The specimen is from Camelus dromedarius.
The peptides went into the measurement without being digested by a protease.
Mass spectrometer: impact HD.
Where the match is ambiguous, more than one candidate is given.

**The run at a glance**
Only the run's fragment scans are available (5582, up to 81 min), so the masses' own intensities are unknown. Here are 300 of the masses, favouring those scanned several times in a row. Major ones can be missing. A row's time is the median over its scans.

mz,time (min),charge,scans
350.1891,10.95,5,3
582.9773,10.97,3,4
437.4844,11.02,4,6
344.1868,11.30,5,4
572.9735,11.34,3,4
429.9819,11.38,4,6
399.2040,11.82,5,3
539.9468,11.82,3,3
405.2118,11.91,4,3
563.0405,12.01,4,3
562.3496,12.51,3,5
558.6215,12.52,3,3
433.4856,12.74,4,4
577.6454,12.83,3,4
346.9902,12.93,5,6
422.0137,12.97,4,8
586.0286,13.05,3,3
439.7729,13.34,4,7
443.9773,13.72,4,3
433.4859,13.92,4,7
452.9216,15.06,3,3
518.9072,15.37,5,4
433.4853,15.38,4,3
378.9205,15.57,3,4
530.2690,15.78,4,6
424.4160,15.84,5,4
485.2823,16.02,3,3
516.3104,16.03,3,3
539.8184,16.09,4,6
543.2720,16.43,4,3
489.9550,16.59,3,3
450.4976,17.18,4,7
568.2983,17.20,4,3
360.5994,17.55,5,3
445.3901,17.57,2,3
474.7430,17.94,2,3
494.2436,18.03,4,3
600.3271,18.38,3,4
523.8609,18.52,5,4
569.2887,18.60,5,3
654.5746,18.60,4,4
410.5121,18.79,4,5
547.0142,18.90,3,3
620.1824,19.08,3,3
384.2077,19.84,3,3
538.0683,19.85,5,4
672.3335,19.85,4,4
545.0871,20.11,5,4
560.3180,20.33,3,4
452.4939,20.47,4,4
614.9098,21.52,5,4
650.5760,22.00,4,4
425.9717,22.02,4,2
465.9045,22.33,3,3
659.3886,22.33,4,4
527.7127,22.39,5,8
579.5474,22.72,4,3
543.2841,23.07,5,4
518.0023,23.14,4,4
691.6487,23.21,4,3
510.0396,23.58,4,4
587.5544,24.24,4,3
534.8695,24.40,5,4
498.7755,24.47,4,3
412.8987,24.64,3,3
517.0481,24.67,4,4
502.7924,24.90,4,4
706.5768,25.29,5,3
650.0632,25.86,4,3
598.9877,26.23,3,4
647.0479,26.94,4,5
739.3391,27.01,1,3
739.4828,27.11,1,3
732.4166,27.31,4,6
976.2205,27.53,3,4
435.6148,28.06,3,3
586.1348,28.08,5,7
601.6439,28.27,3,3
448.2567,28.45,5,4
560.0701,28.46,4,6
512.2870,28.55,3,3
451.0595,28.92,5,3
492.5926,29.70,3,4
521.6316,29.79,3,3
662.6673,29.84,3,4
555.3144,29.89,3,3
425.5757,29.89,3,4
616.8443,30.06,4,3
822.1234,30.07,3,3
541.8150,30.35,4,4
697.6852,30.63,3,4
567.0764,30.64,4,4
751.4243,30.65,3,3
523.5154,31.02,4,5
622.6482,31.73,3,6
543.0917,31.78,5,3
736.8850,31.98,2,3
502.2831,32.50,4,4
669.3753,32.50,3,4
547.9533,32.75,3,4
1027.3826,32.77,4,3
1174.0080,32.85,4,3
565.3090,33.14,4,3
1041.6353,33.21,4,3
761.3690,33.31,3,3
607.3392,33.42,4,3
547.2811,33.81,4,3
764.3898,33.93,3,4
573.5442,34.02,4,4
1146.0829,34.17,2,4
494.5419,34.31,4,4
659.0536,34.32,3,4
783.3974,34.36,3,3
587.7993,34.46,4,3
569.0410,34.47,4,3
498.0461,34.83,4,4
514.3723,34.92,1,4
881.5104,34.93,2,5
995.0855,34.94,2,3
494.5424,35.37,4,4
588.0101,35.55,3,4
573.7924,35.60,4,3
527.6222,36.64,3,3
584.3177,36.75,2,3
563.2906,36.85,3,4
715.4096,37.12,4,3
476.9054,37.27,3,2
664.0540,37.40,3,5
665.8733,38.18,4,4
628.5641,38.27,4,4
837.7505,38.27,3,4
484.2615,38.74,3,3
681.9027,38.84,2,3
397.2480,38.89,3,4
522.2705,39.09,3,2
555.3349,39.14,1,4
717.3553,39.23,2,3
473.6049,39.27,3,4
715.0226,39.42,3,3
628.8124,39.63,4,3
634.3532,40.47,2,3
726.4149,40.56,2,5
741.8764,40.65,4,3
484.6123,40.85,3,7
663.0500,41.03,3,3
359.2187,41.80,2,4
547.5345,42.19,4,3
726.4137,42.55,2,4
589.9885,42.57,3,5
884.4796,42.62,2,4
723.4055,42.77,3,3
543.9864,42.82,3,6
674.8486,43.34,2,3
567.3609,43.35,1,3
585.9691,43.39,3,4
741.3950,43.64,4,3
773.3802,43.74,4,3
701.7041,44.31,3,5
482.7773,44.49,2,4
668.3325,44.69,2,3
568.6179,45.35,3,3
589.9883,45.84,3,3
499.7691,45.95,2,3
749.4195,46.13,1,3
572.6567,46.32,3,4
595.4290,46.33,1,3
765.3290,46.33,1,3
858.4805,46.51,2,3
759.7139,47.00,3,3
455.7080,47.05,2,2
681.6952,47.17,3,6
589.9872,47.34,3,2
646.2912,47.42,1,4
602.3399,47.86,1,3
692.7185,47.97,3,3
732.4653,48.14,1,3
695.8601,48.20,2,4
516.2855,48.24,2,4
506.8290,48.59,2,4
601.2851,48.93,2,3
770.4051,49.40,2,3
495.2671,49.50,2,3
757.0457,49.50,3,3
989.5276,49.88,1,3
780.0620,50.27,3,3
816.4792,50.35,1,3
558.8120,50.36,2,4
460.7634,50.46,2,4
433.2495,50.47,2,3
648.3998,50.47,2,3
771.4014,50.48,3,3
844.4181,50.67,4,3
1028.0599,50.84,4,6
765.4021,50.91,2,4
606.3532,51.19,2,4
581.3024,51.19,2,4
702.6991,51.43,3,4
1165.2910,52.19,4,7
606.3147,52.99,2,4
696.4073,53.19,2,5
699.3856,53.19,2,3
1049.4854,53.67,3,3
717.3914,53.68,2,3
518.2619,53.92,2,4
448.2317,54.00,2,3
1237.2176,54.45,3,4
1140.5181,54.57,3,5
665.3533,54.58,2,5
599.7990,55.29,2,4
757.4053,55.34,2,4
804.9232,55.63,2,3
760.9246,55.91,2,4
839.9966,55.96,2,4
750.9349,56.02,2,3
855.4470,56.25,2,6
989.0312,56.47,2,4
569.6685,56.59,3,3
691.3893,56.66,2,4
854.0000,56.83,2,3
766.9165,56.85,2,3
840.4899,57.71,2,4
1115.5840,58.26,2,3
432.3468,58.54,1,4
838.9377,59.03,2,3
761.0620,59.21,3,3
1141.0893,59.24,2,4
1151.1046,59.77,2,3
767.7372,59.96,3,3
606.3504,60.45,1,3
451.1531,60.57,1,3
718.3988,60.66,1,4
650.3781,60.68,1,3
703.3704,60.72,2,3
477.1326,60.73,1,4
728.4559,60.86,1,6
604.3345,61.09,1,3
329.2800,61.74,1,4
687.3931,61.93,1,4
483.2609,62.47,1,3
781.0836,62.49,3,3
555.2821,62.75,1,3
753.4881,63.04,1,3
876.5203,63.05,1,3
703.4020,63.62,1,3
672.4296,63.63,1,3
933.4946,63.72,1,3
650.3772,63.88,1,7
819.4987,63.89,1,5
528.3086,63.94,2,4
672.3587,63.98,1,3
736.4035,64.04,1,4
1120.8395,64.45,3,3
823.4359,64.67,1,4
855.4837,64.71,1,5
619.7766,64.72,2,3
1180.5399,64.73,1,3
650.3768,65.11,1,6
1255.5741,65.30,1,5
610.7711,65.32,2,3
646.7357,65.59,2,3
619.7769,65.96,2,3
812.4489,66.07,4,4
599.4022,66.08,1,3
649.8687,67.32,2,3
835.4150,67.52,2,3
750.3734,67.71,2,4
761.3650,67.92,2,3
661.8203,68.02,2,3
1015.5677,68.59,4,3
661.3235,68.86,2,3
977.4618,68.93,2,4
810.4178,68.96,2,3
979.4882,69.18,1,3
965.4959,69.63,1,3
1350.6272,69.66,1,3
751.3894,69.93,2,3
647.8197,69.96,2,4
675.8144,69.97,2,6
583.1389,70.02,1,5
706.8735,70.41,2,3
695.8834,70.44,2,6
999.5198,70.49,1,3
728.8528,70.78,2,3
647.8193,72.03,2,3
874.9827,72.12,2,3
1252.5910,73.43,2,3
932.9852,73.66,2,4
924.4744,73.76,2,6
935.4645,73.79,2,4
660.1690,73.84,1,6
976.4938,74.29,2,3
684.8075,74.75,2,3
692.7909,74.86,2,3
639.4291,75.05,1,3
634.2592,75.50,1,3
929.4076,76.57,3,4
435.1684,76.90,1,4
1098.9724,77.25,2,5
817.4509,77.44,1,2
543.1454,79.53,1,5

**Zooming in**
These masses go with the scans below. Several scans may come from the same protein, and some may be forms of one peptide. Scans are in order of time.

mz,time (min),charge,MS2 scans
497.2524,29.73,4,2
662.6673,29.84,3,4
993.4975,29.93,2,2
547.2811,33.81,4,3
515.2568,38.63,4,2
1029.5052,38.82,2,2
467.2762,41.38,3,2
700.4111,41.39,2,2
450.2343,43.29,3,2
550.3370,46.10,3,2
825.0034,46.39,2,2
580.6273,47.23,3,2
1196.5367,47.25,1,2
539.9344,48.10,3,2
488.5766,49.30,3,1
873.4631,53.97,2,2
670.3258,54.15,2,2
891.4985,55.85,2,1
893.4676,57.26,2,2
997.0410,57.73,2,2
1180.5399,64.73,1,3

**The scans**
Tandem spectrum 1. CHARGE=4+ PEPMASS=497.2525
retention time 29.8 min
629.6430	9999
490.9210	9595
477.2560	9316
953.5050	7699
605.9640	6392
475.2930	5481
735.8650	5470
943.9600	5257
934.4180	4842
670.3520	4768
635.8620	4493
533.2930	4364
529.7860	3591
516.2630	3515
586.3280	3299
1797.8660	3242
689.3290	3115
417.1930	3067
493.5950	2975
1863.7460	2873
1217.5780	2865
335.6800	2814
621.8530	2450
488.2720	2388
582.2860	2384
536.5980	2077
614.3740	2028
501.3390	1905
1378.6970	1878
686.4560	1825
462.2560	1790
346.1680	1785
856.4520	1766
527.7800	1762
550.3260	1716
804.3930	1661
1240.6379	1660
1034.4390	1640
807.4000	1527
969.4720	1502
Top candidate: VAAHHPGDFTPSVHASLDK
Confidence: almost certain, 99%
Explained peaks:
629.6430	9999 y18³⁺
490.9210	9595 unknown
477.2560	9316 y9²⁺
953.5050	7699 y9
605.9640	6392 y17³⁺
475.2930	5481 unknown
735.8650	5470 y14²⁺
943.9600	5257 y18²⁺
934.4180	4842 unknown
670.3520	4768 unknown
635.8620	4493 unknown
533.2930	4364 y5
529.7860	3591 unknown
516.2630	3515 b5
586.3280	3299 unknown
1797.8660	3242 y17-H2O
689.3290	3115 unknown
417.1930	3067 unknown
493.5950	2975 unknown
1863.7460	2873 unknown
1217.5780	2865 b12
335.6800	2814 unknown
621.8530	2450 unknown
488.2720	2388 a5
582.2860	2384 y16³⁺
536.5980	2077 y15³⁺
614.3740	2028 unknown
501.3390	1905 unknown
1378.6970	1878 unknown
686.4560	1825 unknown
462.2560	1790 y4
346.1680	1785 unknown
856.4520	1766 y8
527.7800	1762 y10²⁺
550.3260	1716 unknown
804.3930	1661 y15²⁺
1240.6379	1660 unknown
1034.4390	1640 unknown
807.4000	1527 unknown
969.4720	1502 unknown

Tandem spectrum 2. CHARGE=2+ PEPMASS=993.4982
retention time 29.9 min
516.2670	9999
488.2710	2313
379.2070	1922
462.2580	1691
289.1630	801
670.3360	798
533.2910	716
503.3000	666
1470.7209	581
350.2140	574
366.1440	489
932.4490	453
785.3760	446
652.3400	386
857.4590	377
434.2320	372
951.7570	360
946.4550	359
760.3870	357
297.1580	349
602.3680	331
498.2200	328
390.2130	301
The same neutral mass as scan 1, at another charge and at about the same time. Shared peaks include scan 1's b5, y4 and y5.
Top candidate: VAAHHPGDFTPSVHASLDK
Confidence: highly likely, 90%
Explained peaks:
516.2670	9999 b5
488.2710	2313 a5
379.2070	1922 b4
462.2580	1691 y4
289.1630	801 unknown
670.3360	798 b7
533.2910	716 y5
503.3000	666 unknown
1470.7209	581 y14
350.2140	574 unknown
366.1440	489 unknown
932.4490	453 b9
785.3760	446 b8
652.3400	386 b7-H2O
857.4590	377 unknown
434.2320	372 unknown
951.7570	360 unknown
946.4550	359 unknown
760.3870	357 unknown
297.1580	349 unknown
602.3680	331 unknown
498.2200	328 unknown
390.2130	301 unknown

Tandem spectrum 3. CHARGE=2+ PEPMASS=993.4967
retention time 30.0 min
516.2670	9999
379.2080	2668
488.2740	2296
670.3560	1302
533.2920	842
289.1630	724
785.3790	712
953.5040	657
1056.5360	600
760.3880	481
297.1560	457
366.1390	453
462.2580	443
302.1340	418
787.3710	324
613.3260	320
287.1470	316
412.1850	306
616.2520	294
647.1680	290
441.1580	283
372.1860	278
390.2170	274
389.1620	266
Same neutral mass as scan 1, in a different charge state and at about the same time. The peaks in common include scan 1's b5, y4, y5 and y9.
Top candidate: VAAHHPGDFTPSVHASLDK
Confidence: highly likely, 90%
Explained peaks:
516.2670	9999 b5
379.2080	2668 b4
488.2740	2296 a5
670.3560	1302 y6
533.2920	842 y5
289.1630	724 unknown
785.3790	712 b8
953.5040	657 y9
1056.5360	600 unknown
760.3880	481 unknown
297.1560	457 unknown
366.1390	453 unknown
462.2580	443 y4
302.1340	418 unknown
787.3710	324 unknown
613.3260	320 b6
287.1470	316 unknown
412.1850	306 unknown
616.2520	294 unknown
647.1680	290 unknown
441.1580	283 unknown
372.1860	278 unknown
390.2170	274 unknown
389.1620	266 unknown

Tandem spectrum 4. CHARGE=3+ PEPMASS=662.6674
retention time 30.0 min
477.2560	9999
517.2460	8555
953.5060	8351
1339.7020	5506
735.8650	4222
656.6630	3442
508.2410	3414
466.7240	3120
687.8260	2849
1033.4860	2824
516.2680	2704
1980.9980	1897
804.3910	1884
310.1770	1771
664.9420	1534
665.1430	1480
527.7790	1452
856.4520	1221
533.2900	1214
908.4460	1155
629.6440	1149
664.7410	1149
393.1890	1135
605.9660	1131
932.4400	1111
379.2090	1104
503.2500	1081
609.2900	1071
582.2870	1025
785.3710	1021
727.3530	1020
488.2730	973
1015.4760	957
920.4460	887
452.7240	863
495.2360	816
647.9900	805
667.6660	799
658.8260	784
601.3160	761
The same neutral mass as scan 1, at another charge and at about the same time. The peaks in common include that scan's y9, y9²⁺, y10²⁺, y14²⁺, y15²⁺, y16³⁺, y17³⁺ and y18³⁺.
Top candidate: VAAHHPGDFTPSVHASLDK
Confidence: almost certain, 99%
Explained peaks:
477.2560	9999 y9²⁺
517.2460	8555 b10²⁺
953.5060	8351 y9
1339.7020	5506 unknown
735.8650	4222 y14²⁺
656.6630	3442 precursor-H2O³⁺
508.2410	3414 b10-H2O²⁺
466.7240	3120 b9²⁺
687.8260	2849 unknown
1033.4860	2824 b10
516.2680	2704 b5
1980.9980	1897 unknown
804.3910	1884 y15²⁺
310.1770	1771 unknown
664.9420	1534 unknown
665.1430	1480 unknown
527.7790	1452 y10²⁺
856.4520	1221 y8
533.2900	1214 y5
908.4460	1155 y17²⁺
629.6440	1149 y18³⁺
664.7410	1149 unknown
393.1890	1135 b8²⁺
605.9660	1131 y17³⁺
932.4400	1111 b9
379.2090	1104 b4
503.2500	1081 unknown
609.2900	1071 b12²⁺
582.2870	1025 y16³⁺
785.3710	1021 b8
727.3530	1020 b14²⁺
488.2730	973 a5
1015.4760	957 b10-H2O
920.4460	887 b18²⁺
452.7240	863 unknown
495.2360	816 unknown
647.9900	805 unknown
667.6660	799 unknown
658.8260	784 b13²⁺
601.3160	761 y11²⁺

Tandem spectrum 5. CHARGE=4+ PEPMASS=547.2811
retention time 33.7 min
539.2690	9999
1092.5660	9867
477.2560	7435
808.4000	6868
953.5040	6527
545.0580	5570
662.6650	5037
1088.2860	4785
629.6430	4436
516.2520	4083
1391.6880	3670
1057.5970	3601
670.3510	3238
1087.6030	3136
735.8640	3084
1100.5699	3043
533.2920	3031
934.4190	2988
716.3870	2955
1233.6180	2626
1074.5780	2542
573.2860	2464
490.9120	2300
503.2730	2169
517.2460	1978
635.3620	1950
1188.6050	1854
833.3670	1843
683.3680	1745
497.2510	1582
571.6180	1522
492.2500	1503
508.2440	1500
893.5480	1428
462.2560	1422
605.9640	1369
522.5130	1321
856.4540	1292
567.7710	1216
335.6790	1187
Relative to scan 2, this peptide measures about 200.11 Da heavier. Shared peaks include that scan's y4 and y5. Moved by the same mass: that scan's b5 to 716.3870 (b7 here).
Top candidate: VTVAAHHPGDFTPSVHASLDK
Confidence: highly likely, 90%
Explained peaks:
539.2690	9999 unknown
1092.5660	9867 unknown
477.2560	7435 y9²⁺
808.4000	6868 unknown
953.5040	6527 y9
545.0580	5570 unknown
662.6650	5037 y19³⁺
1088.2860	4785 unknown
629.6430	4436 y18³⁺
516.2520	4083 unknown
1391.6880	3670 unknown
1057.5970	3601 unknown
670.3510	3238 y6
1087.6030	3136 unknown
735.8640	3084 y14²⁺
1100.5699	3043 unknown
533.2920	3031 y5
934.4190	2988 unknown
716.3870	2955 b7
1233.6180	2626 unknown
1074.5780	2542 unknown
573.2860	2464 unknown
490.9120	2300 y14³⁺
503.2730	2169 unknown
517.2460	1978 unknown
635.3620	1950 unknown
1188.6050	1854 unknown
833.3670	1843 unknown
683.3680	1745 unknown
497.2510	1582 y19⁴⁺
571.6180	1522 unknown
492.2500	1503 unknown
508.2440	1500 unknown
893.5480	1428 unknown
462.2560	1422 y4
605.9640	1369 y17³⁺
522.5130	1321 y20⁴⁺
856.4540	1292 y8
567.7710	1216 unknown
335.6790	1187 y6²⁺

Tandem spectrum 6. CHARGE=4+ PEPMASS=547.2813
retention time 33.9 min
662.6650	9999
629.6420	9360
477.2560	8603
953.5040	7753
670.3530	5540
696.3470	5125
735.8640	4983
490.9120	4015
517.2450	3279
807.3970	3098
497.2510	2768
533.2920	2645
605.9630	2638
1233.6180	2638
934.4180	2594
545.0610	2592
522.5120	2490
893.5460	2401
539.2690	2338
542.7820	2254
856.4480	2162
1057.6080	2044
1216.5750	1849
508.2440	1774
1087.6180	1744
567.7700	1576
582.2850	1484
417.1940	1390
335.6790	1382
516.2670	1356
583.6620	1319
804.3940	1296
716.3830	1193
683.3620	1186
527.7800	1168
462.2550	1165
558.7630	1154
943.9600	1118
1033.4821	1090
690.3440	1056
Same precursor as scan 5 and at about the same time. Shared peaks include scan 5's y9²⁺, y14²⁺, y14³⁺, y17³⁺, y18³⁺, y19³⁺, y19⁴⁺ and y20⁴⁺.
Top candidate: VTVAAHHPGDFTPSVHASLDK
Confidence: almost certain, 99%
Explained peaks:
662.6650	9999 y19³⁺
629.6420	9360 y18³⁺
477.2560	8603 y9²⁺
953.5040	7753 y9
670.3530	5540 y6
696.3470	5125 y20³⁺
735.8640	4983 y14²⁺
490.9120	4015 y14³⁺
517.2450	3279 unknown
807.3970	3098 unknown
497.2510	2768 y19⁴⁺
533.2920	2645 y5
605.9630	2638 y17³⁺
1233.6180	2638 unknown
934.4180	2594 unknown
545.0610	2592 unknown
522.5120	2490 y20⁴⁺
893.5460	2401 unknown
539.2690	2338 unknown
542.7820	2254 precursor-H2O⁴⁺
856.4480	2162 y8
1057.6080	2044 unknown
1216.5750	1849 unknown
508.2440	1774 unknown
1087.6180	1744 unknown
567.7700	1576 unknown
582.2850	1484 y16³⁺
417.1940	1390 unknown
335.6790	1382 y6²⁺
516.2670	1356 y5-NH3
583.6620	1319 unknown
804.3940	1296 y15²⁺
716.3830	1193 b7
683.3620	1186 unknown
527.7800	1168 y10²⁺
462.2550	1165 y4
558.7630	1154 unknown
943.9600	1118 y18²⁺
1033.4821	1090 unknown
690.3440	1056 unknown

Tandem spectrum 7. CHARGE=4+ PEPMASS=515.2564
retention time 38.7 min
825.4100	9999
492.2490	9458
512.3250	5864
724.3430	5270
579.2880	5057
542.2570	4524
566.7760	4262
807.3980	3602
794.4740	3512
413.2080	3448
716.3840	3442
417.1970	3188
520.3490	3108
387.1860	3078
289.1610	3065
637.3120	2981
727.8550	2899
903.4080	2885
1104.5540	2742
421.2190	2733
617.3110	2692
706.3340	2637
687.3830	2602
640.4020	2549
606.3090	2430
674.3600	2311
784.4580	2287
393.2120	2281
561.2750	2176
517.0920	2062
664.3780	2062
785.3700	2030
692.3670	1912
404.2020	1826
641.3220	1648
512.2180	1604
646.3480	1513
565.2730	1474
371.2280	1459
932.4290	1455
Relative to scan 5, the neutral mass is about 128.10 Da lighter. Recurring here: scan 5's b7. Shifted by that mass, divided by the ion's charge: scan 5's y6 to 542.2570 (y5 here), y9 to 825.4100 (y8 here), y9²⁺ to 413.2080 (y8²⁺ here).
Top candidate: VTVAAHHPGDFTPSVHASLD
Confidence: highly likely, 90%
Explained peaks:
825.4100	9999 y8
492.2490	9458 unknown
512.3250	5864 unknown
724.3430	5270 unknown
579.2880	5057 int(PSVHAS)
542.2570	4524 y5
566.7760	4262 b11²⁺
807.3980	3602 y8-H2O
794.4740	3512 unknown
413.2080	3448 y8²⁺
716.3840	3442 b7
417.1970	3188 int(AAHH)
520.3490	3108 unknown
387.1860	3078 y4-H2O
289.1610	3065 unknown
637.3120	2981 unknown
727.8550	2899 unknown
903.4080	2885 unknown
1104.5540	2742 unknown
421.2190	2733 int(PSVH)
617.3110	2692 unknown
706.3340	2637 unknown
687.3830	2602 unknown
640.4020	2549 unknown
606.3090	2430 unknown
674.3600	2311 unknown
784.4580	2287 unknown
393.2120	2281 unknown
561.2750	2176 unknown
517.0920	2062 unknown
664.3780	2062 unknown
785.3700	2030 unknown
692.3670	1912 unknown
404.2020	1826 y8-H2O²⁺
641.3220	1648 y6
512.2180	1604 unknown
646.3480	1513 unknown
565.2730	1474 unknown
371.2280	1459 b4
932.4290	1455 unknown

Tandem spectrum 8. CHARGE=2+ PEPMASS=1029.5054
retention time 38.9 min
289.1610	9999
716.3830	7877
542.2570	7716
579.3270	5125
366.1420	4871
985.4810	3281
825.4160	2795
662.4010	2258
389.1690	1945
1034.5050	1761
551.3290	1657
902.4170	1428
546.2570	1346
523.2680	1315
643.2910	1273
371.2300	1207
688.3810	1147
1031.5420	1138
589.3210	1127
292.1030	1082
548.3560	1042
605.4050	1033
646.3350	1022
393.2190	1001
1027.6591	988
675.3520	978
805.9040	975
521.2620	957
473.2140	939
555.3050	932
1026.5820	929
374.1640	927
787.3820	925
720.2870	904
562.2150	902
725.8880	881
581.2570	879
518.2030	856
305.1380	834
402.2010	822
The same neutral mass as scan 7, at another charge and at about the same time. Shared peaks include that scan's b4, b7, y5 and y8.
Top candidate: VTVAAHHPGDFTPSVHASLD
Confidence: highly likely, 90%
Explained peaks:
289.1610	9999 unknown
716.3830	7877 b7
542.2570	7716 y5
579.3270	5125 b6
366.1420	4871 unknown
985.4810	3281 b10
825.4160	2795 y8
662.4010	2258 unknown
389.1690	1945 unknown
1034.5050	1761 unknown
551.3290	1657 a6
902.4170	1428 unknown
546.2570	1346 unknown
523.2680	1315 unknown
643.2910	1273 unknown
371.2300	1207 b4
688.3810	1147 unknown
1031.5420	1138 unknown
589.3210	1127 unknown
292.1030	1082 unknown
548.3560	1042 unknown
605.4050	1033 unknown
646.3350	1022 unknown
393.2190	1001 unknown
1027.6591	988 unknown
675.3520	978 unknown
805.9040	975 unknown
521.2620	957 unknown
473.2140	939 unknown
555.3050	932 unknown
1026.5820	929 unknown
374.1640	927 unknown
787.3820	925 unknown
720.2870	904 unknown
562.2150	902 unknown
725.8880	881 unknown
581.2570	879 unknown
518.2030	856 unknown
305.1380	834 unknown
402.2010	822 unknown

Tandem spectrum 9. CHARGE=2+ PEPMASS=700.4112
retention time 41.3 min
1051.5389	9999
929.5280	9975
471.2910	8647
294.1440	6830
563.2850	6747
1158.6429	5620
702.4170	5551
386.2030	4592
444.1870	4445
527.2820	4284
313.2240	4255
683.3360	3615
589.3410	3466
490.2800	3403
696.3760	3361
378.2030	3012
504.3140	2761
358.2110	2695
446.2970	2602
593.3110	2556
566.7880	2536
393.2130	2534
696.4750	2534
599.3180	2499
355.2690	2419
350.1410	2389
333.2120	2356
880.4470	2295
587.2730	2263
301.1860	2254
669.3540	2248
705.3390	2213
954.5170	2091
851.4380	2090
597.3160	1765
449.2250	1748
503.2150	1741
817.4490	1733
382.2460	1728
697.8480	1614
Top candidate: IKASAPESGLLSKV
Confidence: highly likely, 90%
Explained peaks:
1051.5389	9999 unknown
929.5280	9975 y9
471.2910	8647 b5
294.1440	6830 unknown
563.2850	6747 unknown
1158.6429	5620 y12
702.4170	5551 unknown
386.2030	4592 unknown
444.1870	4445 unknown
527.2820	4284 unknown
313.2240	4255 b3
683.3360	3615 unknown
589.3410	3466 unknown
490.2800	3403 unknown
696.3760	3361 unknown
378.2030	3012 unknown
504.3140	2761 unknown
358.2110	2695 unknown
446.2970	2602 y4
593.3110	2556 unknown
566.7880	2536 unknown
393.2130	2534 unknown
696.4750	2534 unknown
599.3180	2499 unknown
355.2690	2419 unknown
350.1410	2389 unknown
333.2120	2356 y3
880.4470	2295 unknown
587.2730	2263 unknown
301.1860	2254 unknown
669.3540	2248 unknown
705.3390	2213 unknown
954.5170	2091 b10
851.4380	2090 unknown
597.3160	1765 unknown
449.2250	1748 unknown
503.2150	1741 unknown
817.4490	1733 unknown
382.2460	1728 b4-H2O
697.8480	1614 unknown

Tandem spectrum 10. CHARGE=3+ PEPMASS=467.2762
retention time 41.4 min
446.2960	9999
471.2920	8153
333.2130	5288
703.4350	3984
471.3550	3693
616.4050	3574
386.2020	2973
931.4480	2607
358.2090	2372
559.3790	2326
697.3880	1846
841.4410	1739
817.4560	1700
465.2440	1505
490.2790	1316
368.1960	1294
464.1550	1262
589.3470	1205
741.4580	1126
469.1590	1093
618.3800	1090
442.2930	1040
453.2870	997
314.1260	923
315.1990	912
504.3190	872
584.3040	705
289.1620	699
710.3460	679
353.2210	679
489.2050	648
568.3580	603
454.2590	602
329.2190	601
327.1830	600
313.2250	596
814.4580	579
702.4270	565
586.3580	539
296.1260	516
Same neutral mass as scan 9, in a different charge state and at about the same time. Shared peaks include scan 9's b3, b5, y3 and y4.
Top candidate: IKASAPESGLLSKV
Confidence: almost certain, 99%
Explained peaks:
446.2960	9999 y4
471.2920	8153 b5
333.2130	5288 y3
703.4350	3984 y7
471.3550	3693 unknown
616.4050	3574 y6
386.2020	2973 unknown
931.4480	2607 unknown
358.2090	2372 int(KASA)
559.3790	2326 y5
697.3880	1846 b7
841.4410	1739 b9
817.4560	1700 unknown
465.2440	1505 unknown
490.2790	1316 unknown
368.1960	1294 unknown
464.1550	1262 unknown
589.3470	1205 unknown
741.4580	1126 unknown
469.1590	1093 unknown
618.3800	1090 unknown
442.2930	1040 unknown
453.2870	997 unknown
314.1260	923 unknown
315.1990	912 y3-H2O
504.3190	872 unknown
584.3040	705 unknown
289.1620	699 unknown
710.3460	679 unknown
353.2210	679 unknown
489.2050	648 unknown
568.3580	603 unknown
454.2590	602 unknown
329.2190	601 int(LSK)
327.1830	600 unknown
313.2250	596 b3
814.4580	579 unknown
702.4270	565 unknown
586.3580	539 unknown
296.1260	516 unknown

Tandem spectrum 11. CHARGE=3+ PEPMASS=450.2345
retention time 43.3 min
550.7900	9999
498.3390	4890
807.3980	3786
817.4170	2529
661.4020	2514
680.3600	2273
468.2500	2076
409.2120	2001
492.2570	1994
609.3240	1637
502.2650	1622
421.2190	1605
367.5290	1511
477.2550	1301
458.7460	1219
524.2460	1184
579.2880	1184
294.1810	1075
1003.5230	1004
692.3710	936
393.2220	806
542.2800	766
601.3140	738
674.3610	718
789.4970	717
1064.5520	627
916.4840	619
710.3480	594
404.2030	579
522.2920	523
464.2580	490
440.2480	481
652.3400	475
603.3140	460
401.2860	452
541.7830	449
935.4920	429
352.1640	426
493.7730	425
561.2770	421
Top candidate: FTPSVHASLDKF
Confidence: almost certain, 99%
Explained peaks:
550.7900	9999 y10²⁺
498.3390	4890 unknown
807.3980	3786 unknown
817.4170	2529 y7
661.4020	2514 unknown
680.3600	2273 y6
468.2500	2076 unknown
409.2120	2001 y3
492.2570	1994 int(PSVHA)
609.3240	1637 y5
502.2650	1622 y9²⁺
421.2190	1605 int(PSVH)
367.5290	1511 y10³⁺
477.2550	1301 unknown
458.7460	1219 y8²⁺
524.2460	1184 unknown
579.2880	1184 int(PSVHAS)
294.1810	1075 y2
1003.5230	1004 y9
692.3710	936 unknown
393.2220	806 unknown
542.2800	766 y10-NH3²⁺
601.3140	738 y11²⁺
674.3610	718 unknown
789.4970	717 unknown
1064.5520	627 unknown
916.4840	619 y8
710.3480	594 unknown
404.2030	579 unknown
522.2920	523 y4
464.2580	490 unknown
440.2480	481 unknown
652.3400	475 unknown
603.3140	460 unknown
401.2860	452 unknown
541.7830	449 y10-H2O²⁺
935.4920	429 unknown
352.1640	426 unknown
493.7730	425 unknown
561.2770	421 unknown

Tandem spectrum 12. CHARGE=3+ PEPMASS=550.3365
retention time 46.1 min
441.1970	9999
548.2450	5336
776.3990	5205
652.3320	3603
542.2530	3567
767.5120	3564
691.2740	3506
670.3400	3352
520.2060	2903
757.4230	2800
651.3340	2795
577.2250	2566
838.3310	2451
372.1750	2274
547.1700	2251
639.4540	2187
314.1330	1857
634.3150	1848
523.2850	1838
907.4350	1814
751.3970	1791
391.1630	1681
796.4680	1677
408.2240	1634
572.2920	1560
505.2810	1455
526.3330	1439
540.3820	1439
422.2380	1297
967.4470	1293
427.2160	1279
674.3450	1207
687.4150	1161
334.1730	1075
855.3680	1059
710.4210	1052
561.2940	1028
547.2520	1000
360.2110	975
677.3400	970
Top candidate: LKKAVVQPPQVTEVL
Confidence: highly likely, 90%
Explained peaks:
441.1970	9999 unknown
548.2450	5336 unknown
776.3990	5205 unknown
652.3320	3603 unknown
542.2530	3567 unknown
767.5120	3564 b7
691.2740	3506 unknown
670.3400	3352 unknown
520.2060	2903 unknown
757.4230	2800 unknown
651.3340	2795 unknown
577.2250	2566 unknown
838.3310	2451 unknown
372.1750	2274 unknown
547.1700	2251 unknown
639.4540	2187 b6
314.1330	1857 unknown
634.3150	1848 unknown
523.2850	1838 unknown
907.4350	1814 unknown
751.3970	1791 unknown
391.1630	1681 unknown
796.4680	1677 unknown
408.2240	1634 unknown
572.2920	1560 unknown
505.2810	1455 unknown
526.3330	1439 unknown
540.3820	1439 b5
422.2380	1297 unknown
967.4470	1293 unknown
427.2160	1279 unknown
674.3450	1207 unknown
687.4150	1161 unknown
334.1730	1075 unknown
855.3680	1059 unknown
710.4210	1052 unknown
561.2940	1028 unknown
547.2520	1000 unknown
360.2110	975 y3
677.3400	970 unknown

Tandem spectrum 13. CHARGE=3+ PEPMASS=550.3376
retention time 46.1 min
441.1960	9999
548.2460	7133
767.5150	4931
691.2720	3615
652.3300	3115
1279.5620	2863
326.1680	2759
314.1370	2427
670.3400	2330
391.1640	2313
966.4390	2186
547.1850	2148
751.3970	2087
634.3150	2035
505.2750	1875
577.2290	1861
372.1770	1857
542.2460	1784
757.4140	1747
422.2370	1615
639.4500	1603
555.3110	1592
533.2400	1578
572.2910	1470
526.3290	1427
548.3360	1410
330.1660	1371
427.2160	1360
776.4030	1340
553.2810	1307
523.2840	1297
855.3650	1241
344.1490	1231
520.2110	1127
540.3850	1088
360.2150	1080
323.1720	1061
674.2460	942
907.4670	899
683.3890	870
Same precursor as scan 12 and at about the same time. Shared peaks include that scan's b5, b6, b7 and y3.
Top candidate: LKKAVVQPPQVTEVL
Confidence: highly likely, 90%
Explained peaks:
441.1960	9999 unknown
548.2460	7133 unknown
767.5150	4931 b7
691.2720	3615 unknown
652.3300	3115 unknown
1279.5620	2863 unknown
326.1680	2759 unknown
314.1370	2427 unknown
670.3400	2330 unknown
391.1640	2313 unknown
966.4390	2186 unknown
547.1850	2148 unknown
751.3970	2087 unknown
634.3150	2035 unknown
505.2750	1875 unknown
577.2290	1861 unknown
372.1770	1857 unknown
542.2460	1784 unknown
757.4140	1747 unknown
422.2370	1615 unknown
639.4500	1603 b6
555.3110	1592 unknown
533.2400	1578 unknown
572.2910	1470 unknown
526.3290	1427 unknown
548.3360	1410 unknown
330.1660	1371 unknown
427.2160	1360 unknown
776.4030	1340 unknown
553.2810	1307 unknown
523.2840	1297 unknown
855.3650	1241 unknown
344.1490	1231 unknown
520.2110	1127 unknown
540.3850	1088 b5
360.2150	1080 y3
323.1720	1061 unknown
674.2460	942 unknown
907.4670	899 unknown
683.3890	870 unknown

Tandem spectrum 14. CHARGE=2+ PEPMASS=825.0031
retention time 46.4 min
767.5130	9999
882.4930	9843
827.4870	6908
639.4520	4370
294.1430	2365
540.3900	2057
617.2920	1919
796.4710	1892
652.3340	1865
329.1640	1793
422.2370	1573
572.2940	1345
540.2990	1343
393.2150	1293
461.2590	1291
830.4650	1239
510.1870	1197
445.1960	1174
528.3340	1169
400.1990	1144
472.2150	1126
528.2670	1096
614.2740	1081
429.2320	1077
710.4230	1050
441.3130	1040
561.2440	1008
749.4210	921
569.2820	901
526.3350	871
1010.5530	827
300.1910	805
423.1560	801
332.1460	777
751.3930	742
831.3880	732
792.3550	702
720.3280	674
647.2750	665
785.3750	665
The same neutral mass as scan 13, in a different charge state and at about the same time. The peaks in common include scan 13's b5, b6 and b7.
Top candidate: LKKAVVQPPQVTEVL
Confidence: highly likely, 90%
Explained peaks:
767.5130	9999 b7
882.4930	9843 y8
827.4870	6908 unknown
639.4520	4370 b6
294.1430	2365 unknown
540.3900	2057 b5
617.2920	1919 unknown
796.4710	1892 unknown
652.3340	1865 int(PPQVTE)
329.1640	1793 unknown
422.2370	1573 int(VQPP)
572.2940	1345 unknown
540.2990	1343 unknown
393.2150	1293 unknown
461.2590	1291 y4
830.4650	1239 unknown
510.1870	1197 unknown
445.1960	1174 unknown
528.3340	1169 unknown
400.1990	1144 unknown
472.2150	1126 unknown
528.2670	1096 unknown
614.2740	1081 unknown
429.2320	1077 int(VTEV)
710.4230	1050 unknown
441.3130	1040 b4
561.2440	1008 unknown
749.4210	921 unknown
569.2820	901 unknown
526.3350	871 unknown
1010.5530	827 y9
300.1910	805 unknown
423.1560	801 unknown
332.1460	777 unknown
751.3930	742 unknown
831.3880	732 unknown
792.3550	702 unknown
720.3280	674 unknown
647.2750	665 unknown
785.3750	665 unknown

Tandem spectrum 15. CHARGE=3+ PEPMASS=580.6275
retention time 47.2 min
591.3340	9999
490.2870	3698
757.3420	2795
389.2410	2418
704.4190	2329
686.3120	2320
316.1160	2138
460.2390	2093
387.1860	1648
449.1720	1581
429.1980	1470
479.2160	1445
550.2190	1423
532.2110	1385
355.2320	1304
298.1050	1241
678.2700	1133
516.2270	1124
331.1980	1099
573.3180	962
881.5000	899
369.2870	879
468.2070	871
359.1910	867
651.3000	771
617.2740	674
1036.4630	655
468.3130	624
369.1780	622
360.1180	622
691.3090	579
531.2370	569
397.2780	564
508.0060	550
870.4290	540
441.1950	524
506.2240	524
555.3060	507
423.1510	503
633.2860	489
Top candidate: SLFDKDGDGTITTKEL
Confidence: highly likely, 90%
Explained peaks:
591.3340	9999 y5
490.2870	3698 y4
757.3420	2795 unknown
389.2410	2418 y3
704.4190	2329 y6
686.3120	2320 unknown
316.1160	2138 unknown
460.2390	2093 int(TTKE)
387.1860	1648 int(DGTI)
449.1720	1581 unknown
429.1980	1470 unknown
479.2160	1445 unknown
550.2190	1423 unknown
532.2110	1385 unknown
355.2320	1304 unknown
298.1050	1241 unknown
678.2700	1133 unknown
516.2270	1124 unknown
331.1980	1099 int(TTK)
573.3180	962 y5-H2O
881.5000	899 unknown
369.2870	879 unknown
468.2070	871 b9²⁺
359.1910	867 int(TKE)
651.3000	771 unknown
617.2740	674 b12-NH3²⁺
1036.4630	655 b10
468.3130	624 unknown
369.1780	622 unknown
360.1180	622 unknown
691.3090	579 unknown
531.2370	569 unknown
397.2780	564 unknown
508.0060	550 unknown
870.4290	540 unknown
441.1950	524 unknown
506.2240	524 int(FDKD)
555.3060	507 unknown
423.1510	503 unknown
633.2860	489 unknown

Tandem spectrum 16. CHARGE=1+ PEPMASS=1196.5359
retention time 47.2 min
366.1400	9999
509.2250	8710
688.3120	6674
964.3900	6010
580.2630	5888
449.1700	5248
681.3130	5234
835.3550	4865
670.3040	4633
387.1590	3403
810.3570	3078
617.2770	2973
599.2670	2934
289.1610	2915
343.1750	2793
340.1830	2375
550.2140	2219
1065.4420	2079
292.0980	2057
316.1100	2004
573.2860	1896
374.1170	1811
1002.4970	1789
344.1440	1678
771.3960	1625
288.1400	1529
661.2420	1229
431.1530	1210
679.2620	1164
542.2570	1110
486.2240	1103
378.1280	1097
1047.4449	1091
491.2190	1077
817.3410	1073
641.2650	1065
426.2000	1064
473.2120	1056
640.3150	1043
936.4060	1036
Top candidate: GSELETAM(+15.99)ETL
Confidence: almost certain, 99%
Explained peaks:
366.1400	9999 unknown
509.2250	8710 y4
688.3120	6674 b7
964.3900	6010 b9
580.2630	5888 y5
449.1700	5248 int(ETAM(+15.99))
681.3130	5234 y6
835.3550	4865 b8
670.3040	4633 b7-H2O
387.1590	3403 unknown
810.3570	3078 y7
617.2770	2973 b6
599.2670	2934 b6-H2O
289.1610	2915 unknown
343.1750	2793 unknown
340.1830	2375 unknown
550.2140	2219 unknown
1065.4420	2079 b10
292.0980	2057 unknown
316.1100	2004 unknown
573.2860	1896 unknown
374.1170	1811 unknown
1002.4970	1789 unknown
344.1440	1678 unknown
771.3960	1625 unknown
288.1400	1529 unknown
661.2420	1229 unknown
431.1530	1210 unknown
679.2620	1164 unknown
542.2570	1110 unknown
486.2240	1103 unknown
378.1280	1097 unknown
1047.4449	1091 b10-H2O
491.2190	1077 y4-H2O
817.3410	1073 b8-H2O
641.2650	1065 unknown
426.2000	1064 unknown
473.2120	1056 unknown
640.3150	1043 unknown
936.4060	1036 unknown

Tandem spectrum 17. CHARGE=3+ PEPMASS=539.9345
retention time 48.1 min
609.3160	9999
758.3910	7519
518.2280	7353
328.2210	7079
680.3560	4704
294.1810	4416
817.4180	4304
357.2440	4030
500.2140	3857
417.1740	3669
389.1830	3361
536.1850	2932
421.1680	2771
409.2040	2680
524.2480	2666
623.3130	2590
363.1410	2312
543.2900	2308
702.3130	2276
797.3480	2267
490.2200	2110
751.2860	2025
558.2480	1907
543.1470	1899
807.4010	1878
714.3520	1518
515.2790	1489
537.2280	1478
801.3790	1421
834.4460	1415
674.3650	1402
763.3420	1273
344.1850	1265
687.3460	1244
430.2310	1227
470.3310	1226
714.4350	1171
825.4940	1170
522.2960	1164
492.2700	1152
Against scan 11, the neutral mass is about 269.10 Da heavier. The peaks in common include that scan's y2, y3, y4, y5, y6 and y7.
Top candidate: PGDFTPSVHASLDKF
Confidence: almost certain, 99%
Explained peaks:
609.3160	9999 y5
758.3910	7519 unknown
518.2280	7353 b5
328.2210	7079 unknown
680.3560	4704 y6
294.1810	4416 y2
817.4180	4304 y7
357.2440	4030 unknown
500.2140	3857 b5-H2O
417.1740	3669 b4
389.1830	3361 a4
536.1850	2932 unknown
421.1680	2771 int(GDFT)
409.2040	2680 y3
524.2480	2666 unknown
623.3130	2590 unknown
363.1410	2312 unknown
543.2900	2308 unknown
702.3130	2276 b7
797.3480	2267 unknown
490.2200	2110 unknown
751.2860	2025 unknown
558.2480	1907 unknown
543.1470	1899 unknown
807.4010	1878 unknown
714.3520	1518 unknown
515.2790	1489 unknown
537.2280	1478 unknown
801.3790	1421 b8
834.4460	1415 unknown
674.3650	1402 unknown
763.3420	1273 unknown
344.1850	1265 unknown
687.3460	1244 unknown
430.2310	1227 unknown
470.3310	1226 unknown
714.4350	1171 unknown
825.4940	1170 unknown
522.2960	1164 y4
492.2700	1152 unknown

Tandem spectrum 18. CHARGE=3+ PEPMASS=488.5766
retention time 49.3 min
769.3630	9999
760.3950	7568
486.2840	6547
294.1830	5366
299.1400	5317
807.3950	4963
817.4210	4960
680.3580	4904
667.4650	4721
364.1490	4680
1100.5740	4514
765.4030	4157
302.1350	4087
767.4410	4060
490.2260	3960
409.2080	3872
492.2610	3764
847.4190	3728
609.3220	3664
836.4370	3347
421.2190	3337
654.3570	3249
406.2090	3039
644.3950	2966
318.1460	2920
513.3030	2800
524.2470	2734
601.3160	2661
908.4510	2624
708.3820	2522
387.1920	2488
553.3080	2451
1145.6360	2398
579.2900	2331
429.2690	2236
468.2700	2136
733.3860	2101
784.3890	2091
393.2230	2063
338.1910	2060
Against scan 11, the neutral mass is about 115.03 Da heavier. Shared peaks include scan 11's y2, y3, y5, y6, y7 and y11²⁺.
Top candidate: DFTPSVHASLDKF
Confidence: almost certain, 99%
Explained peaks:
769.3630	9999 unknown
760.3950	7568 unknown
486.2840	6547 unknown
294.1830	5366 y2
299.1400	5317 unknown
807.3950	4963 unknown
817.4210	4960 y7
680.3580	4904 y6
667.4650	4721 unknown
364.1490	4680 b3
1100.5740	4514 y10
765.4030	4157 unknown
302.1350	4087 unknown
767.4410	4060 unknown
490.2260	3960 unknown
409.2080	3872 y3
492.2610	3764 unknown
847.4190	3728 unknown
609.3220	3664 y5
836.4370	3347 unknown
421.2190	3337 int(PSVH)
654.3570	3249 unknown
406.2090	3039 unknown
644.3950	2966 unknown
318.1460	2920 unknown
513.3030	2800 unknown
524.2470	2734 unknown
601.3160	2661 y11²⁺
908.4510	2624 unknown
708.3820	2522 unknown
387.1920	2488 unknown
553.3080	2451 unknown
1145.6360	2398 unknown
579.2900	2331 int(PSVHAS)
429.2690	2236 unknown
468.2700	2136 unknown
733.3860	2101 unknown
784.3890	2091 unknown
393.2230	2063 unknown
338.1910	2060 unknown

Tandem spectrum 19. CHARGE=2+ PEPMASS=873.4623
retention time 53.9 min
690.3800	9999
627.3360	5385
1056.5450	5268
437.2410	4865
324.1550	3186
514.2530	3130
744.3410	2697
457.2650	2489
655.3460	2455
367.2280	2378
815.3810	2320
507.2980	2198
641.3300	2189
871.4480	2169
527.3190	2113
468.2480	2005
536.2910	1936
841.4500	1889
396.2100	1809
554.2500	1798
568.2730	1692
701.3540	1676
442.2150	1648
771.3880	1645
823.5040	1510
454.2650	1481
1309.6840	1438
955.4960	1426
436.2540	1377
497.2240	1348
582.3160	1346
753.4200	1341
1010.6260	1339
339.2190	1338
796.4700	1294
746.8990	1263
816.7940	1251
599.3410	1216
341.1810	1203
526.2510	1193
Top candidate: LAENGRLSNTPGVISAF
Confidence: highly likely, 90%
Explained peaks:
690.3800	9999 y7
627.3360	5385 unknown
1056.5450	5268 b10
437.2410	4865 y4
324.1550	3186 y3
514.2530	3130 unknown
744.3410	2697 unknown
457.2650	2489 unknown
655.3460	2455 b13²⁺
367.2280	2378 unknown
815.3810	2320 unknown
507.2980	2198 unknown
641.3300	2189 b6
871.4480	2169 unknown
527.3190	2113 unknown
468.2480	2005 unknown
536.2910	1936 unknown
841.4500	1889 b8
396.2100	1809 unknown
554.2500	1798 unknown
568.2730	1692 unknown
701.3540	1676 unknown
442.2150	1648 unknown
771.3880	1645 unknown
823.5040	1510 unknown
454.2650	1481 int(PGVIS)
1309.6840	1438 b13
955.4960	1426 b9
436.2540	1377 unknown
497.2240	1348 unknown
582.3160	1346 unknown
753.4200	1341 unknown
1010.6260	1339 unknown
339.2190	1338 unknown
796.4700	1294 unknown
746.8990	1263 b15-NH3²⁺
816.7940	1251 unknown
599.3410	1216 unknown
341.1810	1203 unknown
526.2510	1193 unknown

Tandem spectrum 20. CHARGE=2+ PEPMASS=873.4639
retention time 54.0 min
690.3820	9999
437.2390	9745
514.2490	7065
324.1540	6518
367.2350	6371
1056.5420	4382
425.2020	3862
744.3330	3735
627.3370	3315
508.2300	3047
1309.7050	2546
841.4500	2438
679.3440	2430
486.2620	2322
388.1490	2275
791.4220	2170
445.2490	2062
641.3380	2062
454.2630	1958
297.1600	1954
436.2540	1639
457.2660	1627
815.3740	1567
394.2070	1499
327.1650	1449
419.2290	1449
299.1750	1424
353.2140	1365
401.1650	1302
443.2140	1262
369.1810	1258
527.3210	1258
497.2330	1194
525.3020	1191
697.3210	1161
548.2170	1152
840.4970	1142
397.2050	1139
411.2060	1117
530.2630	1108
Same precursor as scan 19 and at about the same time. Shared peaks include that scan's b6, b8, b10, b13, y3, y4 and y7.
Top candidate: LAENGRLSNTPGVISAF
Confidence: highly likely, 90%
Explained peaks:
690.3820	9999 y7
437.2390	9745 y4
514.2490	7065 unknown
324.1540	6518 y3
367.2350	6371 int(PGVI)
1056.5420	4382 b10
425.2020	3862 unknown
744.3330	3735 unknown
627.3370	3315 unknown
508.2300	3047 unknown
1309.7050	2546 b13
841.4500	2438 b8
679.3440	2430 unknown
486.2620	2322 unknown
388.1490	2275 unknown
791.4220	2170 y8
445.2490	2062 unknown
641.3380	2062 b6
454.2630	1958 int(PGVIS)
297.1600	1954 unknown
436.2540	1639 unknown
457.2660	1627 unknown
815.3740	1567 unknown
394.2070	1499 unknown
327.1650	1449 unknown
419.2290	1449 y4-H2O
299.1750	1424 unknown
353.2140	1365 unknown
401.1650	1302 unknown
443.2140	1262 unknown
369.1810	1258 unknown
527.3210	1258 unknown
497.2330	1194 unknown
525.3020	1191 int(PGVISA)
697.3210	1161 unknown
548.2170	1152 unknown
840.4970	1142 unknown
397.2050	1139 unknown
411.2060	1117 unknown
530.2630	1108 unknown

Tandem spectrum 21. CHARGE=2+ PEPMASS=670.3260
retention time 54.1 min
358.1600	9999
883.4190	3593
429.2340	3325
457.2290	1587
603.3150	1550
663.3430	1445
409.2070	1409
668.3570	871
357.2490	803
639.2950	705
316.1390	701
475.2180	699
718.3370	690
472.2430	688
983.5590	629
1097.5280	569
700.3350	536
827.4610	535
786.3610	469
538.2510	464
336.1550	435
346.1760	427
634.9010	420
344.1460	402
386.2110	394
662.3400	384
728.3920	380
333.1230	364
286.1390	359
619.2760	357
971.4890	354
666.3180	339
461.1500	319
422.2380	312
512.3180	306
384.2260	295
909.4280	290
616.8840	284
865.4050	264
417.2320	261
Top candidate: IEDVPFTEKDF
Confidence: almost certain, 99%
Explained peaks:
358.1600	9999 b3
883.4190	3593 y7
429.2340	3325 a4
457.2290	1587 b4
603.3150	1550 int(PFTEK)
663.3430	1445 unknown
409.2070	1409 y3
668.3570	871 unknown
357.2490	803 unknown
639.2950	705 y5
316.1390	701 unknown
475.2180	699 int(PFTE)
718.3370	690 int(PFTEKD)
472.2430	688 unknown
983.5590	629 unknown
1097.5280	569 unknown
700.3350	536 unknown
827.4610	535 unknown
786.3610	469 y6
538.2510	464 y4
336.1550	435 unknown
346.1760	427 int(PFT)
634.9010	420 unknown
344.1460	402 int(EDV)
386.2110	394 unknown
662.3400	384 unknown
728.3920	380 unknown
333.1230	364 unknown
286.1390	359 unknown
619.2760	357 unknown
971.4890	354 unknown
666.3180	339 unknown
461.1500	319 unknown
422.2380	312 unknown
512.3180	306 unknown
384.2260	295 unknown
909.4280	290 unknown
616.8840	284 unknown
865.4050	264 y7-H2O
417.2320	261 unknown

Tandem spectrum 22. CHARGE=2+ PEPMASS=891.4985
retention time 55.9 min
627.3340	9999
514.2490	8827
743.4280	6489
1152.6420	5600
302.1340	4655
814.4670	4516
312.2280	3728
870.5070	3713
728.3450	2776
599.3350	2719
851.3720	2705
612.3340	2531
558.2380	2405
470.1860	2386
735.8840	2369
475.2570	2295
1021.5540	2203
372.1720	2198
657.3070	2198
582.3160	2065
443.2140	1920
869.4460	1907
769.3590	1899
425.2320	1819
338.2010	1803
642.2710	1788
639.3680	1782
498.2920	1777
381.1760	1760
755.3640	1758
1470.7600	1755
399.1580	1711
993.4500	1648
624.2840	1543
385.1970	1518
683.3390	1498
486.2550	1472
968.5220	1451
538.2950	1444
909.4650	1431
Top candidate: VVLPTETEVAPAKDVTL
Confidence: highly likely, 90%
Explained peaks:
627.3340	9999 unknown
514.2490	8827 unknown
743.4280	6489 y7
1152.6420	5600 unknown
302.1340	4655 unknown
814.4670	4516 y8
312.2280	3728 b3
870.5070	3713 unknown
728.3450	2776 unknown
599.3350	2719 unknown
851.3720	2705 unknown
612.3340	2531 int(PAKDVT)
558.2380	2405 int(PTETE)
470.1860	2386 unknown
735.8840	2369 y14²⁺
475.2570	2295 unknown
1021.5540	2203 b10-H2O
372.1720	2198 unknown
657.3070	2198 int(PTETEV)
582.3160	2065 unknown
443.2140	1920 unknown
869.4460	1907 b8
769.3590	1899 unknown
425.2320	1819 unknown
338.2010	1803 unknown
642.2710	1788 unknown
639.3680	1782 b6
498.2920	1777 unknown
381.1760	1760 unknown
755.3640	1758 unknown
1470.7600	1755 y14
399.1580	1711 unknown
993.4500	1648 unknown
624.2840	1543 unknown
385.1970	1518 unknown
683.3390	1498 unknown
486.2550	1472 unknown
968.5220	1451 b9
538.2950	1444 unknown
909.4650	1431 unknown

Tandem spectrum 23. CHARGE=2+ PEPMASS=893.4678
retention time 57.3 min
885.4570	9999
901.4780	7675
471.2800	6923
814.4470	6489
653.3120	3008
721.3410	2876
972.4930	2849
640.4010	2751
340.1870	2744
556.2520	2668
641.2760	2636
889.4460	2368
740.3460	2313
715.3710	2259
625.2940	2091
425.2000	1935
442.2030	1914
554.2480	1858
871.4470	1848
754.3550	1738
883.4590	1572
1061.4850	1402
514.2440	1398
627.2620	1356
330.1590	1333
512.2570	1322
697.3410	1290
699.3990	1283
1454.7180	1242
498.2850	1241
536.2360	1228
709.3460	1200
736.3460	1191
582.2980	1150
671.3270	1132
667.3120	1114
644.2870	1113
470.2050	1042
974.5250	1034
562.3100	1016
Top candidate: MALGKDVVSPPETEVTL
Confidence: highly likely, 90%
Explained peaks:
885.4570	9999 y8
901.4780	7675 b9
471.2800	6923 unknown
814.4470	6489 b8
653.3120	3008 int(PPETEV)
721.3410	2876 unknown
972.4930	2849 y9
640.4010	2751 unknown
340.1870	2744 unknown
556.2520	2668 unknown
641.2760	2636 unknown
889.4460	2368 unknown
740.3460	2313 unknown
715.3710	2259 b7
625.2940	2091 unknown
425.2000	1935 int(PPET)
442.2030	1914 unknown
554.2480	1858 int(PPETE)
871.4470	1848 unknown
754.3550	1738 unknown
883.4590	1572 b9-H2O
1061.4850	1402 unknown
514.2440	1398 unknown
627.2620	1356 unknown
330.1590	1333 unknown
512.2570	1322 unknown
697.3410	1290 unknown
699.3990	1283 unknown
1454.7180	1242 b14
498.2850	1241 unknown
536.2360	1228 unknown
709.3460	1200 unknown
736.3460	1191 unknown
582.2980	1150 unknown
671.3270	1132 unknown
667.3120	1114 unknown
644.2870	1113 unknown
470.2050	1042 unknown
974.5250	1034 unknown
562.3100	1016 y5

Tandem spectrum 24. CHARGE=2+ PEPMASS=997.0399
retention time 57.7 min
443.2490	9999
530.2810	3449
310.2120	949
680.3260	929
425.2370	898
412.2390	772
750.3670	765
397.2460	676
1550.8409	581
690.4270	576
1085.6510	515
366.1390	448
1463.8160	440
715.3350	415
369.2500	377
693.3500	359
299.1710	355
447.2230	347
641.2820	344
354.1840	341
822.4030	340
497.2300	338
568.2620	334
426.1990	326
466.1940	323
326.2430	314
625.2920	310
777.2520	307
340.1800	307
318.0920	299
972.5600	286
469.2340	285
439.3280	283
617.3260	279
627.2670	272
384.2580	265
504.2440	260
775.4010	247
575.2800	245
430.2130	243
Top candidate: VIILNHPGQISAGYSPVID
Confidence: almost certain, 99%
Explained peaks:
443.2490	9999 y4
530.2810	3449 y5
310.2120	949 int(PVI)
680.3260	929 unknown
425.2370	898 y4-H2O
412.2390	772 unknown
750.3670	765 y7
397.2460	676 int(SPVI)
1550.8409	581 b15
690.4270	576 b6
1085.6510	515 b10
366.1390	448 unknown
1463.8160	440 b14
715.3350	415 unknown
369.2500	377 unknown
693.3500	359 y6
299.1710	355 int(GQI)
447.2230	347 int(YSPV)
641.2820	344 unknown
354.1840	341 unknown
822.4030	340 unknown
497.2300	338 unknown
568.2620	334 unknown
426.1990	326 unknown
466.1940	323 unknown
326.2430	314 b3
625.2920	310 unknown
777.2520	307 unknown
340.1800	307 unknown
318.0920	299 unknown
972.5600	286 b9
469.2340	285 unknown
439.3280	283 b4
617.3260	279 unknown
627.2670	272 unknown
384.2580	265 unknown
504.2440	260 unknown
775.4010	247 unknown
575.2800	245 unknown
430.2130	243 unknown

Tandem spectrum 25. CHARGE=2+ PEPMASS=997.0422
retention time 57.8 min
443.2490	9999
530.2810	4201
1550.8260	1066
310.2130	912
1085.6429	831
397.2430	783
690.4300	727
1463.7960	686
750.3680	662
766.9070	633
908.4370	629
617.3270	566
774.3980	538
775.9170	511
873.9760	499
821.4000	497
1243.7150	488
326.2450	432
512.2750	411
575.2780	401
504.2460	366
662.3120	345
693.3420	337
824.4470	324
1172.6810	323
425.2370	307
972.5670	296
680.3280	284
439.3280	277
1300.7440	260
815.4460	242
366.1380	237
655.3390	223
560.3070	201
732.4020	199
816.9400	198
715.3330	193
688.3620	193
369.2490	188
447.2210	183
The same precursor as scan 24 and at about the same time. Recurring here: that scan's b9, b10, b14, b15, y4, y5, y6 and y7.
Top candidate: VIILNHPGQISAGYSPVID
Confidence: almost certain, 99%
Explained peaks:
443.2490	9999 y4
530.2810	4201 y5
1550.8260	1066 b15
310.2130	912 int(PVI)
1085.6429	831 b10
397.2430	783 int(SPVI)
690.4300	727 b6
1463.7960	686 b14
750.3680	662 y7
766.9070	633 b15-H2O²⁺
908.4370	629 y9
617.3270	566 unknown
774.3980	538 unknown
775.9170	511 b15²⁺
873.9760	499 b17²⁺
821.4000	497 y8
1243.7150	488 b12
326.2450	432 b3
512.2750	411 y5-H2O
575.2780	401 unknown
504.2460	366 unknown
662.3120	345 unknown
693.3420	337 y6
824.4470	324 b16²⁺
1172.6810	323 b11
425.2370	307 y4-H2O
972.5670	296 b9
680.3280	284 unknown
439.3280	277 b4
1300.7440	260 b13
815.4460	242 b16-H2O²⁺
366.1380	237 unknown
655.3390	223 unknown
560.3070	201 unknown
732.4020	199 b14²⁺
816.9400	198 unknown
715.3330	193 unknown
688.3620	193 unknown
369.2490	188 unknown
447.2210	183 int(YSPV)

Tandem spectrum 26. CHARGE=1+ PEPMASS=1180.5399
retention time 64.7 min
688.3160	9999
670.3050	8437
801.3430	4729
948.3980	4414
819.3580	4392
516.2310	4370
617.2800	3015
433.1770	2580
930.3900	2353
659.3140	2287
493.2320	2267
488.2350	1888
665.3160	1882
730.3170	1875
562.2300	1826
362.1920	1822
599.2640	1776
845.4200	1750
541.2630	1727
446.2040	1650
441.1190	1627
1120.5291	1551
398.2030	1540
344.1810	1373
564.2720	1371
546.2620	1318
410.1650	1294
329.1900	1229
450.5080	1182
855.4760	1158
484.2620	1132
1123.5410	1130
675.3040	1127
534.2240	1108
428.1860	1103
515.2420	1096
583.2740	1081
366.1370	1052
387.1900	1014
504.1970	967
Compared with scan 16, the neutral mass is about 16.00 Da lighter. The peaks in common include that scan's b6 and b7. Shifted by that mass: that scan's b8 to 819.3580, b9 to 948.3980, y4 to 493.2320, y5 to 564.2720, y6 to 665.3160.
Top candidate: GSELETAMETL
Confidence: almost certain, 99%
Explained peaks:
688.3160	9999 b7
670.3050	8437 b7-H2O
801.3430	4729 b8-H2O
948.3980	4414 b9
819.3580	4392 b8
516.2310	4370 b5
617.2800	3015 b6
433.1770	2580 int(ETAM)
930.3900	2353 b9-H2O
659.3140	2287 unknown
493.2320	2267 y4
488.2350	1888 a5
665.3160	1882 y6
730.3170	1875 unknown
562.2300	1826 unknown
362.1920	1822 y3
599.2640	1776 b6-H2O
845.4200	1750 unknown
541.2630	1727 unknown
446.2040	1650 unknown
441.1190	1627 unknown
1120.5291	1551 unknown
398.2030	1540 unknown
344.1810	1373 y3-H2O
564.2720	1371 y5
546.2620	1318 y5-H2O
410.1650	1294 unknown
329.1900	1229 unknown
450.5080	1182 unknown
855.4760	1158 unknown
484.2620	1132 unknown
1123.5410	1130 unknown
675.3040	1127 unknown
534.2240	1108 unknown
428.1860	1103 unknown
515.2420	1096 unknown
583.2740	1081 unknown
366.1370	1052 unknown
387.1900	1014 b4
504.1970	967 unknown

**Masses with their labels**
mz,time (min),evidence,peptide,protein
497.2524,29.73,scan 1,VAAHHPGDFTPSVHASLDK,HBA (or a close relative)
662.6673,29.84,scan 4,VAAHHPGDFTPSVHASLDK,HBA (or a close relative)
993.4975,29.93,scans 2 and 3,VAAHHPGDFTPSVHASLDK,HBA (or a close relative)
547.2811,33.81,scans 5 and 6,VTVAAHHPGDFTPSVHASLDK,HBA (or a close relative)
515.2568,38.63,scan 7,VTVAAHHPGDFTPSVHASLD,HBA (or a close relative)
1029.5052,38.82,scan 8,VTVAAHHPGDFTPSVHASLD,HBA (or a close relative)
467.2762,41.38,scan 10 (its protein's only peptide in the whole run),IKASAPESGLLSKV,Isochorismatase domain-containing protein 1 (A0A5N4EES0) (rests on one peptide)
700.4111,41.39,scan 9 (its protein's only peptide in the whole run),IKASAPESGLLSKV,Isochorismatase domain-containing protein 1 (A0A5N4EES0) (rests on one peptide)
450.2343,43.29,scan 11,FTPSVHASLDKF,HBA (or a close relative)
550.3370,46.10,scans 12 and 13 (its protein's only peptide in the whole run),LKKAVVQPPQVTEVL,MAP7 domain-containing protein 1 (A0A5N4DBQ4) (rests on one peptide)
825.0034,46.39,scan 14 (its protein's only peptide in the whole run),LKKAVVQPPQVTEVL,MAP7 domain-containing protein 1 (A0A5N4DBQ4) (rests on one peptide)
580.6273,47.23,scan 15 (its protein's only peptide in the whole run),SLFDKDGDGTITTKEL,Calmodulin-2 B (A0A5N4E0R4) (rests on one peptide)
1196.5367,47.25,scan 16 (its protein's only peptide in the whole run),GSELETAM(+15.99)ETL,Protein S100 (A0A5N4CQ85) (rests on one peptide)
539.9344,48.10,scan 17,PGDFTPSVHASLDKF,HBA (or a close relative)
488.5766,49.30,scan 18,DFTPSVHASLDKF,HBA (or a close relative)
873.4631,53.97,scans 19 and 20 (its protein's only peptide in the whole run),LAENGRLSNTPGVISAF,"ATP synthase peripheral stalk subunit OSCP, mitochondrial (A0A5N4EK84) (rests on one peptide)"
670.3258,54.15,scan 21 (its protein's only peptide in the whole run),IEDVPFTEKDF,Ribonuclease kappa (A0A5N4D3A5) (rests on one peptide)
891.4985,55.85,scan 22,VVLPTETEVAPAKDVTL,Microtubule-associated protein 4 (A0A5N4D0H6)
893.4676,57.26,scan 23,MALGKDVVSPPETEVTL,Microtubule-associated protein 4 (A0A5N4D0H6)
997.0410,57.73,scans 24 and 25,VIILNHPGQISAGYSPVID,Elongation factor 1-alpha 2 (A0A5N4CTU9)
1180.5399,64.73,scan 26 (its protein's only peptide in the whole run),GSELETAMETL,Protein S100 (A0A5N4CQ85) (rests on one peptide)

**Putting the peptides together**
- Scans 1, 2, 3, 4, 5, 6, 7, 8, 11, 17 and 18: 6 peptides of Hemoglobin subunit alpha (HBA, P63106). These scans cover residues 107-128 of its 141 residues.
- Scans 22 and 23: 2 peptides of Microtubule-associated protein 4 (Cadr_000020284, A0A5N4D0H6). These scans cover residues 320-336 and 501-517 of its 1425 residues.